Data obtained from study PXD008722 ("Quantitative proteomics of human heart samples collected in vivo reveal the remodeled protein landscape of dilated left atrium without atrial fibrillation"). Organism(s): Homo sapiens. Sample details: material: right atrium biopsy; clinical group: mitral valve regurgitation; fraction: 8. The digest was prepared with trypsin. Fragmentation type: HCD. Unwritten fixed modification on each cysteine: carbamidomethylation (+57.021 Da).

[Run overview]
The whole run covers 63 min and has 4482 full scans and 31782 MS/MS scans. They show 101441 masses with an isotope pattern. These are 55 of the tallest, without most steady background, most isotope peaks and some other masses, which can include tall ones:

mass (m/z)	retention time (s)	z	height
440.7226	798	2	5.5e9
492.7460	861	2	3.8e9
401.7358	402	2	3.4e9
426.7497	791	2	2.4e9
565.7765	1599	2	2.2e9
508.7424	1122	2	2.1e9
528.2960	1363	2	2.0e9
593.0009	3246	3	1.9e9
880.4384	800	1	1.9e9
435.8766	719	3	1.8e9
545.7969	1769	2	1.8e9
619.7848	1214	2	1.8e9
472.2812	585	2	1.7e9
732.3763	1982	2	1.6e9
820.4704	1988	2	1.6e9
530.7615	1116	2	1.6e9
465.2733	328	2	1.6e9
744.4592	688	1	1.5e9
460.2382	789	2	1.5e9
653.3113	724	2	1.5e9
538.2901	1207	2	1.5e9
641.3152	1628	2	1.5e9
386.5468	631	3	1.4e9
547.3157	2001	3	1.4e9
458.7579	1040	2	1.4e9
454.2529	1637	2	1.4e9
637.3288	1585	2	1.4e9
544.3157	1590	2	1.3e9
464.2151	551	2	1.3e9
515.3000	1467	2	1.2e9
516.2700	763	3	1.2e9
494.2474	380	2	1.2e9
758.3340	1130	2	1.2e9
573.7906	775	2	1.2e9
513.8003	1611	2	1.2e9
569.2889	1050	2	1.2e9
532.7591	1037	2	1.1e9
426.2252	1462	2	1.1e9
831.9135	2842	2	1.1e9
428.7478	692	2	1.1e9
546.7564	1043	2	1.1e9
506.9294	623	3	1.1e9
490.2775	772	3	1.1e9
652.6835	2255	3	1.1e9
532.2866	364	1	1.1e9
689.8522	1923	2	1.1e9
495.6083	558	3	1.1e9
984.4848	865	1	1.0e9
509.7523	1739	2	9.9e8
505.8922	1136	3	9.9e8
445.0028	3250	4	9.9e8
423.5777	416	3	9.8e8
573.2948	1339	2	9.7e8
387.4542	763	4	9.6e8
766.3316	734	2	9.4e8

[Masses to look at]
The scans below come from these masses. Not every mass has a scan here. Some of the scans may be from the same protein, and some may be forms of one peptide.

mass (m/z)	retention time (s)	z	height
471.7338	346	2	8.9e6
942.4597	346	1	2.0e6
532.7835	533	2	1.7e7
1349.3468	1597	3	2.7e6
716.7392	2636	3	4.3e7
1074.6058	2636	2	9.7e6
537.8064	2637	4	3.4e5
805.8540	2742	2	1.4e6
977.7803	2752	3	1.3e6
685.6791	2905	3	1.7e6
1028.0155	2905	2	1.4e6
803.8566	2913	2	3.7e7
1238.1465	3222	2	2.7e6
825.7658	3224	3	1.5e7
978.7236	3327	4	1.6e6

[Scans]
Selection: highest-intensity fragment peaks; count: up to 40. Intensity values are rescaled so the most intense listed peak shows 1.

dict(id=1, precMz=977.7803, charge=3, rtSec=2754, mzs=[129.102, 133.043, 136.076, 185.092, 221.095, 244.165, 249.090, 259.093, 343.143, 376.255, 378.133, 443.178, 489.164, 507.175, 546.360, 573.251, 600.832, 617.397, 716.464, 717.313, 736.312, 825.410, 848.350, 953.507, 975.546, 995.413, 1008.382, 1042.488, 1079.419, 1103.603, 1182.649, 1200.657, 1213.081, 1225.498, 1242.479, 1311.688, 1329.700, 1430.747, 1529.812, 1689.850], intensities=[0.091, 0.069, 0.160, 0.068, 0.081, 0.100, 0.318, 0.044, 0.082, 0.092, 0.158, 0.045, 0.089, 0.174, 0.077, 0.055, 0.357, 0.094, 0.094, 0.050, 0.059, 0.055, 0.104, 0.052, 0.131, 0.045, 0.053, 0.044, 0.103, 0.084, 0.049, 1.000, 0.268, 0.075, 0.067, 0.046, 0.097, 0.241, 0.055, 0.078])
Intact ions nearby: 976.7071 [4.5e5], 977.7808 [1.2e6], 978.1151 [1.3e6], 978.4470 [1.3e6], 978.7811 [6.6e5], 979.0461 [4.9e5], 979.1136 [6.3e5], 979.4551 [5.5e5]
Shortlist:
1) M(ox)TEEPLMCAYCVTEPGAGSDVAGIKTK | 99%
Source protein: Medium-chain specific acyl-CoA dehydrogenase, mitochondrial (ACADM, P11310)
Fragment annotation:
| m/z | ion |
|---|---|
| 376.255 | y3 |
| 546.360 | y5 |
| 617.397 | y6 |
| 716.464 | y7 |
| 975.546 | y10 |
| 1103.603 | y12 |
| 1200.657 | y13 |
| 600.832 | y13 2+ |
| 1329.700 | y14 |
| 1430.747 | y15 |
| 1529.812 | y16 |
| 1689.850 | y17 |
| 1042.488 | y20 2+ |
| 1213.081 | y23 2+ |
| 249.090 | b2 |
| 378.133 | b3 |
| 507.175 | b4 |
| 717.313 | b6 |
| 848.350 | b7 |
| 1008.382 | b8 |
| 1079.419 | b9 |
| 1242.479 | b10 |
| 129.102 | y1-H2O |
| 1182.649 | y13-H2O |
| 1311.688 | y14-H2O |
| 185.092 | b2-CH4SO |
| 443.178 | b4-CH4SO |
| 489.164 | b4-H2O |
| 221.095 | a2 |
| 259.093 | internal EE |
| 573.251 | internal PLMCA |
| 736.312 | internal PLMCAY |
| 133.043 | Imm-C(cam) |
| 136.076 | Imm-Y |

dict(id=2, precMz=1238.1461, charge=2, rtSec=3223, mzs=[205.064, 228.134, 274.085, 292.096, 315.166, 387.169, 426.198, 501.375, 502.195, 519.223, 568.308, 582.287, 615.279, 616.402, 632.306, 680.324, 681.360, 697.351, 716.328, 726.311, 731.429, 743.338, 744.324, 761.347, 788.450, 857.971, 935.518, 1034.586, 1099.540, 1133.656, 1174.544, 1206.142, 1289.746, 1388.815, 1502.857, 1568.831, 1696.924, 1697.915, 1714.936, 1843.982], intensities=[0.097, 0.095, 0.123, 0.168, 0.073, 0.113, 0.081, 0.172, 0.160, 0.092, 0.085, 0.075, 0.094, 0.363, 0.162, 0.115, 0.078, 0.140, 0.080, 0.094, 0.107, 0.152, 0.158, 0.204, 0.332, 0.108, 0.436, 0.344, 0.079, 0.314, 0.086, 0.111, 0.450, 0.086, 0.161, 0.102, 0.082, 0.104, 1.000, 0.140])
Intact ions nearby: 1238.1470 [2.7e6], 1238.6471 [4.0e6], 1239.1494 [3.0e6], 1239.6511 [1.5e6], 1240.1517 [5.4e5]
Shortlist:
1) GM(ox)SLNLEPDNVGVVVFGN(deam)DKLIK | 99%
Source protein: ATP synthase F(1) complex subunit alpha, mitochondrial (ATP5F1A, P25705)
Fragment annotation:
| m/z | ion |
|---|---|
| 501.375 | y4 |
| 616.402 | y5 |
| 731.429 | y6 |
| 788.450 | y7 |
| 935.518 | y8 |
| 1034.586 | y9 |
| 1133.656 | y10 |
| 1289.746 | y12 |
| 1388.815 | y13 |
| 1502.857 | y14 |
| 1714.936 | y16 |
| 857.971 | y16 2+ |
| 1843.982 | y17 |
| 205.064 | b2 |
| 292.096 | b3 |
| 519.223 | b5 |
| 632.306 | b6 |
| 761.347 | b7 |
| 1696.924 | y16-H2O |
| 1697.915 | y16-NH3 |
| 274.085 | b3-H2O |
| 387.169 | b4-H2O |
| 502.195 | b5-NH3 |
| 568.308 | b6-CH4SO |
| 615.279 | b6-NH3 |
| 697.351 | b7-CH4SO |
| 743.338 | b7-H2O |
| 744.324 | b7-NH3 |
| 1099.540 | b21-H2O 2+ |
| 1206.142 | prec-CH4SO 2+ |
| 228.134 | internal LN |
| 315.166 | internal SLN |
| 426.198 | internal PDNV |
| 582.287 | internal PDNVGV |

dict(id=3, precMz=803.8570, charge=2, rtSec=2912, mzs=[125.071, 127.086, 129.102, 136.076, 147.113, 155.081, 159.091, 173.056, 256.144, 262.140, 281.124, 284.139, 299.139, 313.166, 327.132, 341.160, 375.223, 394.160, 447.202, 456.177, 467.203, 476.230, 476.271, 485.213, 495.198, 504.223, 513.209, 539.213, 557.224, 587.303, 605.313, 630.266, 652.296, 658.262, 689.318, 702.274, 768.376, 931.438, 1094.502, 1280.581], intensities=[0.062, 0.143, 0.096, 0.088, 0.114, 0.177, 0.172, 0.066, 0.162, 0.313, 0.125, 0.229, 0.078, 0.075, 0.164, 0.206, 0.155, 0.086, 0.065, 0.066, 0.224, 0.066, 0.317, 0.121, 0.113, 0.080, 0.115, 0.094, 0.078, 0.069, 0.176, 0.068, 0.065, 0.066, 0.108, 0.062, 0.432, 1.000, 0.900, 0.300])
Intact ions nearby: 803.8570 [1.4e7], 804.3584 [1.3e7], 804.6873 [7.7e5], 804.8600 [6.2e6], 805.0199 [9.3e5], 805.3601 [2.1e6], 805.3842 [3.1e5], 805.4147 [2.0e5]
Shortlist:
1) GDGPWYYYETIDK | 99%
Source protein: NADH dehydrogenase [ubiquinone] 1 beta subcomplex subunit 5, mitochondrial (NDUFB5, O43674)
Fragment annotation:
| m/z | ion |
|---|---|
| 147.113 | y1 |
| 262.140 | y2 |
| 375.223 | y3 |
| 476.271 | y4 |
| 605.313 | y5 |
| 768.376 | y6 |
| 931.438 | y7 |
| 1094.502 | y8 |
| 1280.581 | y9 |
| 689.318 | y10 2+ |
| 173.056 | b2 |
| 327.132 | b4 |
| 513.209 | b5 |
| 129.102 | y1-H2O |
| 587.303 | y5-H2O |
| 495.198 | b5-H2O |
| 658.262 | b6-H2O |
| 485.213 | a5 |
| 127.086 | internal GP-CO |
| 155.081 | internal GP |
| 256.144 | internal PW-CO |
| 284.139 | internal PW |
| 341.160 | internal GPW |
| 394.160 | internal YET |
| 447.202 | internal PWY |
| 456.177 | internal YYE |
| 504.223 | internal GPWY |
| 557.224 | internal YYET |
| 136.076 | Imm-Y |
| 159.091 | Imm-W |

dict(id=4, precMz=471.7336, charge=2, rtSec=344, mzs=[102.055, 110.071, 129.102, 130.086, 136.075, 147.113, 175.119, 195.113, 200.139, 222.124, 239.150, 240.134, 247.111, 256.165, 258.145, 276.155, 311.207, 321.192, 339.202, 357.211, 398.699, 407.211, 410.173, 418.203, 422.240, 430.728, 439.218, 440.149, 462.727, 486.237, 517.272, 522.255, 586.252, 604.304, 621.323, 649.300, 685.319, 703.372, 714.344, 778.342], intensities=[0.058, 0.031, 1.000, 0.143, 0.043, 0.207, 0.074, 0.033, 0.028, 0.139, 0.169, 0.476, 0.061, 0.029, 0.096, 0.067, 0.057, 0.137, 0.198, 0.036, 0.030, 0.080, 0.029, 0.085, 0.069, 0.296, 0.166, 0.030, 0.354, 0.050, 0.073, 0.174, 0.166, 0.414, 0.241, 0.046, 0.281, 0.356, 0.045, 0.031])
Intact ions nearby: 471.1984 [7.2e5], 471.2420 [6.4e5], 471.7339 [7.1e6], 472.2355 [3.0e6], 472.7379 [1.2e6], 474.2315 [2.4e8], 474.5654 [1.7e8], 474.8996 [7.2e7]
Shortlist:
1) EKVM(ox)YEK | 99%
Source protein: Tubulin-specific chaperone A (TBCA, O75347)
Fragment annotation:
| m/z | ion |
|---|---|
| 147.113 | y1 |
| 276.155 | y2 |
| 439.218 | y3 |
| 586.252 | y4 |
| 685.319 | y5 |
| 407.211 | y6 2+ |
| 258.145 | b2 |
| 357.211 | b3 |
| 129.102 | y1-H2O |
| 130.086 | y1-NH3 |
| 522.255 | y4-CH4SO |
| 621.323 | y5-CH4SO |
| 398.699 | y6-NH3 2+ |
| 240.134 | b2-H2O |
| 339.202 | b3-H2O |
| 486.237 | b4-H2O |
| 649.300 | b5-H2O |
| 778.342 | b6-H2O |
| 102.055 | a1 |
| 462.727 | prec-H2O 2+ |
| 247.111 | internal VM(ox) |
| 410.173 | internal VM(ox)Y |
| 440.149 | internal M(ox)YE |
| 136.075 | Imm-Y |

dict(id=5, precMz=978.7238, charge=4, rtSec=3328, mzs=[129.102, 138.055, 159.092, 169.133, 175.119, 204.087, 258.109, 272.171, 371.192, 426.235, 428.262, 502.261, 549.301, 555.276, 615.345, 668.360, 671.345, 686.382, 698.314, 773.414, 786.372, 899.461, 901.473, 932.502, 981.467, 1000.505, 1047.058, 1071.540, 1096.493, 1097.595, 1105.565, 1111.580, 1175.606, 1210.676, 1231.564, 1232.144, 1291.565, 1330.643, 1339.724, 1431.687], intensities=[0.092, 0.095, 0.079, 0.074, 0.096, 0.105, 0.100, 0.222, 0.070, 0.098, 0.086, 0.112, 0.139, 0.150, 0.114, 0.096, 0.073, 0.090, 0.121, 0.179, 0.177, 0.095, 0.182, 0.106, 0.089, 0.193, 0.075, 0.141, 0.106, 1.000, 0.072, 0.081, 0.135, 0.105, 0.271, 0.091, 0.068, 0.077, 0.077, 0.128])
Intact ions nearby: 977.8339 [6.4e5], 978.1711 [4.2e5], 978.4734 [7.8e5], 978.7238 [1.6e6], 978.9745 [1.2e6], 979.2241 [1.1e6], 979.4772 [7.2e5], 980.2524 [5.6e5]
Shortlist:
1) DYKGFSPSVDWETVDFDSAPSIQELPVQSAITEPR selected as M+1 | 90%
Source protein: Sulfite oxidase, mitochondrial (SUOX, P51687)
Fragment annotation:
| m/z | ion |
|---|---|
| 175.119 | y1 |
| 272.171 | y2 |
| 502.261 | y4 |
| 615.345 | y5 |
| 686.382 | y6 |
| 773.414 | y7 |
| 901.473 | y8 |
| 1097.595 | y10 |
| 549.301 | y10 2+ |
| 1210.676 | y11 |
| 1339.724 | y12 |
| 698.314 | b6 |
| 981.467 | b9 |
| 1096.493 | b10 |
| 258.109 | internal QE |
| 371.192 | internal IQE |
| 426.235 | internal PSIQ |
| 555.276 | internal PSIQE |
| 668.360 | internal PSIQEL |
| 159.092 | Imm-W |

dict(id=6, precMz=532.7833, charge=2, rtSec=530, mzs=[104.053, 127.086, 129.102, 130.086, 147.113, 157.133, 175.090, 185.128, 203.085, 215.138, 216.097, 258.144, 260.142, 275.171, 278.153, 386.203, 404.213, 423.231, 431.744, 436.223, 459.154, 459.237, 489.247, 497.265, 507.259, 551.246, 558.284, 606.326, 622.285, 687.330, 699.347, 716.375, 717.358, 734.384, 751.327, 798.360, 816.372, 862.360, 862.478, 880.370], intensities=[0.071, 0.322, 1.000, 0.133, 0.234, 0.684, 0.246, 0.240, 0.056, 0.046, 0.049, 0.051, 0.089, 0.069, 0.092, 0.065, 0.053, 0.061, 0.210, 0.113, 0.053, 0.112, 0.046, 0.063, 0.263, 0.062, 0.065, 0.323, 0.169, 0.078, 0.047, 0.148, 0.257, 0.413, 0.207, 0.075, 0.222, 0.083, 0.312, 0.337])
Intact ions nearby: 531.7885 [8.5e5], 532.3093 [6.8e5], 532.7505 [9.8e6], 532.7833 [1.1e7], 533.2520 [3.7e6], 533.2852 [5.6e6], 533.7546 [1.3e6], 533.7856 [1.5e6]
Shortlist:
1) AMKQVAGTMK | 99%
Source protein: ATP synthase F(1) complex subunit alpha, mitochondrial (ATP5F1A, P25705)
Fragment annotation:
| m/z | ion |
|---|---|
| 147.113 | y1 |
| 278.153 | y2 |
| 436.223 | y4 |
| 507.259 | y5 |
| 606.326 | y6 |
| 734.384 | y7 |
| 862.478 | y8 |
| 431.744 | y8 2+ |
| 497.265 | y9 2+ |
| 203.085 | b2 |
| 459.237 | b4 |
| 129.102 | y1-H2O |
| 130.086 | y1-NH3 |
| 260.142 | y2-H2O |
| 489.247 | y5-H2O |
| 716.375 | y7-H2O |
| 717.358 | y7-NH3 |
| 423.231 | y8-NH3 2+ |
| 175.090 | a2 |
| 104.053 | Imm-M |

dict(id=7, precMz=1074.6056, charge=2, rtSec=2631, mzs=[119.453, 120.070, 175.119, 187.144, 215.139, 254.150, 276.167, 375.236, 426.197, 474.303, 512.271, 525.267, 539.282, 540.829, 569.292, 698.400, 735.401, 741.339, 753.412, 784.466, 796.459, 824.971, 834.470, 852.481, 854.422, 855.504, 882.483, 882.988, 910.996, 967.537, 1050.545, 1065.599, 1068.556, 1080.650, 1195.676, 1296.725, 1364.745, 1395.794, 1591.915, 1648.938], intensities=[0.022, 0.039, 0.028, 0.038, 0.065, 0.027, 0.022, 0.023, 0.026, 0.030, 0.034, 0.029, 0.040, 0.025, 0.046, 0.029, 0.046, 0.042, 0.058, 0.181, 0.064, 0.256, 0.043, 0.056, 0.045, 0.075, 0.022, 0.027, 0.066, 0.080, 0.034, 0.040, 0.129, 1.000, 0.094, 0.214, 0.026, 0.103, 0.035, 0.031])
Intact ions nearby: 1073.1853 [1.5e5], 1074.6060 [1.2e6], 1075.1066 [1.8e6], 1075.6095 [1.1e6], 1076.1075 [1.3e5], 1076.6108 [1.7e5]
Shortlist:
1) TLLGDGPVVTDPKAPNVVVTR | 99%
Source protein: Rho GDP-dissociation inhibitor 2 (ARHGDIB, P52566)
Fragment annotation:
| m/z | ion |
|---|---|
| 175.119 | y1 |
| 276.167 | y2 |
| 375.236 | y3 |
| 474.303 | y4 |
| 784.466 | y7 |
| 855.504 | y8 |
| 1080.650 | y10 |
| 540.829 | y10 2+ |
| 1195.676 | y11 |
| 1296.725 | y12 |
| 1395.794 | y13 |
| 698.400 | y13 2+ |
| 1591.915 | y15 |
| 796.459 | y15 2+ |
| 1648.938 | y16 |
| 824.971 | y16 2+ |
| 882.483 | y17 2+ |
| 910.996 | y18 2+ |
| 967.537 | y19 2+ |
| 215.139 | b2 |
| 753.412 | b8 |
| 852.481 | b9 |
| 1068.556 | b11 |
| 1364.745 | b14 |
| 539.282 | b6-H2O |
| 735.401 | b8-H2O |
| 834.470 | b9-H2O |
| 1050.545 | b11-H2O |
| 187.144 | a2 |
| 1065.599 | prec-H2O 2+ |
| 254.150 | internal GPV |
| 512.271 | internal PVVTD |
| 882.988 | y17 2+ isotope |

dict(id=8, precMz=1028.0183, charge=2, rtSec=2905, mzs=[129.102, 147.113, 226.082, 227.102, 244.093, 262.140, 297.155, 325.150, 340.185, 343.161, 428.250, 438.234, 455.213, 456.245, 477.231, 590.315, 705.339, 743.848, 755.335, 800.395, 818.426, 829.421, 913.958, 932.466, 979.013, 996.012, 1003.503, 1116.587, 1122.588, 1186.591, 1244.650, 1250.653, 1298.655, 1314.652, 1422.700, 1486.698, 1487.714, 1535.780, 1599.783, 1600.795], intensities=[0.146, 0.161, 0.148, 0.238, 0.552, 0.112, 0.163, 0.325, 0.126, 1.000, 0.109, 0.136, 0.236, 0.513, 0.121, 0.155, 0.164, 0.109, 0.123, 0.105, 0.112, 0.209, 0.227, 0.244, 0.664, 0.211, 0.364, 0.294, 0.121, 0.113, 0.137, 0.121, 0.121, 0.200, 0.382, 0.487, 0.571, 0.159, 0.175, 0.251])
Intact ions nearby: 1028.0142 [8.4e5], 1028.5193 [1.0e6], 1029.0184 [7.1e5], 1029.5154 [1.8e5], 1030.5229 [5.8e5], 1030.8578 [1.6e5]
Shortlist:
1) ENVLIGDGAGFKVAM(ox)GAFDK | 90%
Source protein: Medium-chain specific acyl-CoA dehydrogenase, mitochondrial (ACADM, P11310)
Fragment annotation:
| m/z | ion |
|---|---|
| 147.113 | y1 |
| 262.140 | y2 |
| 755.335 | y7 |
| 1186.591 | y11 |
| 1314.652 | y13 |
| 1486.698 | y15 |
| 743.848 | y15 2+ |
| 1599.783 | y16 |
| 800.395 | y16 2+ |
| 244.093 | b2 |
| 343.161 | b3 |
| 456.245 | b4 |
| 129.102 | y1-H2O |
| 1122.588 | y11-CH4SO |
| 1250.653 | y13-CH4SO |
| 1422.700 | y15-CH4SO |
| 1535.780 | y16-CH4SO |
| 226.082 | b2-H2O |
| 325.150 | b3-H2O |
| 438.234 | b4-H2O |
| 428.250 | a4 |
| 996.012 | prec-CH4SO 2+ |
| 1487.714 | y15 isotope |
| 1600.795 | y16 isotope |

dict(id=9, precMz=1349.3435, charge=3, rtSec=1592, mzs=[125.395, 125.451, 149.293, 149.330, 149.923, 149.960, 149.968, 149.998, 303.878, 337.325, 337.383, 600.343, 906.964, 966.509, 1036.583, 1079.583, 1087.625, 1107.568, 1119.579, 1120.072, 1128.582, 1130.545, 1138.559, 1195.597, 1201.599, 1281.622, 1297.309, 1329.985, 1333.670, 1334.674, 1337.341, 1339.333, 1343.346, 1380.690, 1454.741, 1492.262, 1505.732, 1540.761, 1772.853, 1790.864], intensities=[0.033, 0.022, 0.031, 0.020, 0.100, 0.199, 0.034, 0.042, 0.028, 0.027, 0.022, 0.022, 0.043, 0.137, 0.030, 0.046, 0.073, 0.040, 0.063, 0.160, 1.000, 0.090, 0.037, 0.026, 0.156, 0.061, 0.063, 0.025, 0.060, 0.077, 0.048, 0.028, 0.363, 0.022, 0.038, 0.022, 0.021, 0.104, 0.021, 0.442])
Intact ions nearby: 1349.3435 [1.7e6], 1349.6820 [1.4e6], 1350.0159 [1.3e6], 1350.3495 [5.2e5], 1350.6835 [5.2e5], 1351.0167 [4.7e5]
Shortlist:
1) VKTDRPLPENPYHSRPRPDPSPEIEGDLQPATHGSR | 60%
Source protein: NADH dehydrogenase [ubiquinone] 1 alpha subcomplex subunit 8 (NDUFA8, P51970), if the peptide is right
Fragment annotation:
| m/z | ion |
|---|---|
| 966.509 | y9 |
| 1138.559 | y11 |
| 1380.690 | y13 |
| 1790.864 | y17 |
| 1505.732 | y27 2+ |
| 600.343 | b5 |
| 1036.583 | b9 |
| 1128.582 | b19 2+ |
| 1333.670 | b23 2+ |
| 1454.741 | b25 2+ |
| 1540.761 | b27 2+ |
| 1772.853 | y17-H2O |
| 1119.579 | b19-H2O 2+ |
| 1120.072 | b19-NH3 2+ |
| 1343.346 | prec-H2O 3+ |

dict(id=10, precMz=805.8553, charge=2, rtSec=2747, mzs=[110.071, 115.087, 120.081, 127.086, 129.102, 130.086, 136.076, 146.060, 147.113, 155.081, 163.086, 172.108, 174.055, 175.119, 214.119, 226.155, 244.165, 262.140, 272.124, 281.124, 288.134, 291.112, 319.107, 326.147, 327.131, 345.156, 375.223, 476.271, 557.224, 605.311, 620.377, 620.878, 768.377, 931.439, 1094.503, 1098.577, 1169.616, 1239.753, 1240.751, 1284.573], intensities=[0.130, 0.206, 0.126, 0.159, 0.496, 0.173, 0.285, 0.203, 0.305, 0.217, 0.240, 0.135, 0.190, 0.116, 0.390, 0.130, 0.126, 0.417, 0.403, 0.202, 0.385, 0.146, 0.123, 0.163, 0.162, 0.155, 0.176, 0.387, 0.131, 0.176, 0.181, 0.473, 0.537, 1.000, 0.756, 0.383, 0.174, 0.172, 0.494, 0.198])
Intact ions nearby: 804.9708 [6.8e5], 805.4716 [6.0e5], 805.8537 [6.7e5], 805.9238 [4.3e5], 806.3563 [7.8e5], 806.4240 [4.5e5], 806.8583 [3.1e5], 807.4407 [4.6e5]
Relative to scan 3, this peptide measures about 4.00 Da heavier. Recurring here: that scan's y1, y2, y3, y4, y5, y6, y7 and y8. Moved by the same mass: scan 3's y9 to 1284.573.
Shortlist:
1) GDGPW(kyn)YYYETIDK | 90%
Source protein: NADH dehydrogenase [ubiquinone] 1 beta subcomplex subunit 5, mitochondrial (NDUFB5, O43674)
Fragment annotation:
| m/z | ion |
|---|---|
| 147.113 | y1 |
| 262.140 | y2 |
| 375.223 | y3 |
| 476.271 | y4 |
| 605.311 | y5 |
| 768.377 | y6 |
| 931.439 | y7 |
| 1094.503 | y8 |
| 1284.573 | y9 |
| 327.131 | b4 |
| 129.102 | y1-H2O |
| 130.086 | y1-NH3 |
| 127.086 | internal GP-CO |
| 155.081 | internal GP |
| 288.134 | internal PW(kyn) |
| 345.156 | internal GPW(kyn) |
| 557.224 | internal YYET |
| 136.076 | Imm-Y |

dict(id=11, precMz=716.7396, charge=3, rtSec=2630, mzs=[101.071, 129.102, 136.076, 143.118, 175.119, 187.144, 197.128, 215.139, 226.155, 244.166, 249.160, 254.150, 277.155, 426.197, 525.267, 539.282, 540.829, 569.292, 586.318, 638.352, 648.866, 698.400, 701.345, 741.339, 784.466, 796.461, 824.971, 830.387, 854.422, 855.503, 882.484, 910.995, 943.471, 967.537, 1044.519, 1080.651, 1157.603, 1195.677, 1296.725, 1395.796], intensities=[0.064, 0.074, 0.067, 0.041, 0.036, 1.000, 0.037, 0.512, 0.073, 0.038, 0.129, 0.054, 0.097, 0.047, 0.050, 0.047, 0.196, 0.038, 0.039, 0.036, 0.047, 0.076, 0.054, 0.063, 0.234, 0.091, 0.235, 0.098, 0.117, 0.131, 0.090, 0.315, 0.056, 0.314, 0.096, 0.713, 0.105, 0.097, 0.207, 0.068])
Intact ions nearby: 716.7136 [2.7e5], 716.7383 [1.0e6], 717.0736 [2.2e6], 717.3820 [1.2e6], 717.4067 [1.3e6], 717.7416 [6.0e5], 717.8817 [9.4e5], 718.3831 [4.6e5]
Same neutral mass as scan 7, at another charge and at about the same time. Shared peaks include that scan's y12, y13, y13 2+, y15 2+, y16 2+, y17 2+, y18 2+ and y19 2+.
Shortlist:
1) TLLGDGPVVTDPKAPNVVVTR | 99%
Source protein: Rho GDP-dissociation inhibitor 2 (ARHGDIB, P52566)
Fragment annotation:
| m/z | ion |
|---|---|
| 175.119 | y1 |
| 784.466 | y7 |
| 855.503 | y8 |
| 1080.651 | y10 |
| 540.829 | y10 2+ |
| 1195.677 | y11 |
| 1296.725 | y12 |
| 648.866 | y12 2+ |
| 1395.796 | y13 |
| 698.400 | y13 2+ |
| 796.461 | y15 2+ |
| 824.971 | y16 2+ |
| 882.484 | y17 2+ |
| 910.995 | y18 2+ |
| 967.537 | y19 2+ |
| 215.139 | b2 |
| 197.128 | b2-H2O |
| 539.282 | b6-H2O |
| 638.352 | b13-H2O 2+ |
| 187.144 | a2 |
| 226.155 | internal PK |
| 254.150 | internal GPV |

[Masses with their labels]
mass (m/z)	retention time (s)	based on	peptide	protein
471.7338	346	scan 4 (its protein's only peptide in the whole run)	EKVM(ox)YEK	TBCA (rests on one peptide)
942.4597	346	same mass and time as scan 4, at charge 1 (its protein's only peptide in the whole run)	EKVM(ox)YEK	TBCA (rests on one peptide)
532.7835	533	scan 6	AMKQVAGTMK	ATP5F1A
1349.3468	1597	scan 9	VKTDRPLPENPYHSRPRPDPSPEIEGDLQPATHGSR (uncertain)	NDUFA8, if the peptide is right
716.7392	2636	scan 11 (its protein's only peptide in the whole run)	TLLGDGPVVTDPKAPNVVVTR	ARHGDIB (rests on one peptide)
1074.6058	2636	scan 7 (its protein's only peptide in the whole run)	TLLGDGPVVTDPKAPNVVVTR	ARHGDIB (rests on one peptide)
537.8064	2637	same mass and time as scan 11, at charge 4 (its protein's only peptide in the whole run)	TLLGDGPVVTDPKAPNVVVTR	ARHGDIB (rests on one peptide)
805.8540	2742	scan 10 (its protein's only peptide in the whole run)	GDGPW(kyn)YYYETIDK	NDUFB5 (rests on one peptide)
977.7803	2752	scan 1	M(ox)TEEPLMCAYCVTEPGAGSDVAGIKTK	ACADM
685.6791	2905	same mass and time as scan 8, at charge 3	ENVLIGDGAGFKVAM(ox)GAFDK	ACADM
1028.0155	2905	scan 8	ENVLIGDGAGFKVAM(ox)GAFDK	ACADM
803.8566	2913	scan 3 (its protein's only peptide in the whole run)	GDGPWYYYETIDK	NDUFB5 (rests on one peptide)
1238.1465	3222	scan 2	GM(ox)SLNLEPDNVGVVVFGN(deam)DKLIK	ATP5F1A
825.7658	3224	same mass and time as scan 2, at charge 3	GM(ox)SLNLEPDNVGVVVFGN(deam)DKLIK	ATP5F1A
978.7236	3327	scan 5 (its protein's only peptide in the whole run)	DYKGFSPSVDWETVDFDSAPSIQELPVQSAITEPR selected as M+1	SUOX (rests on one peptide)

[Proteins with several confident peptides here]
- Scans 1 and 8: 2 peptides of Medium-chain specific acyl-CoA dehydrogenase, mitochondrial (ACADM, P11310). These scans cover residues 149-175 and 260-279 of its 421 residues.
- Scans 2 and 6: 2 peptides of ATP synthase F(1) complex subunit alpha, mitochondrial (ATP5F1A, P25705). These scans cover residues 104-126 and 425-434 of its 553 residues.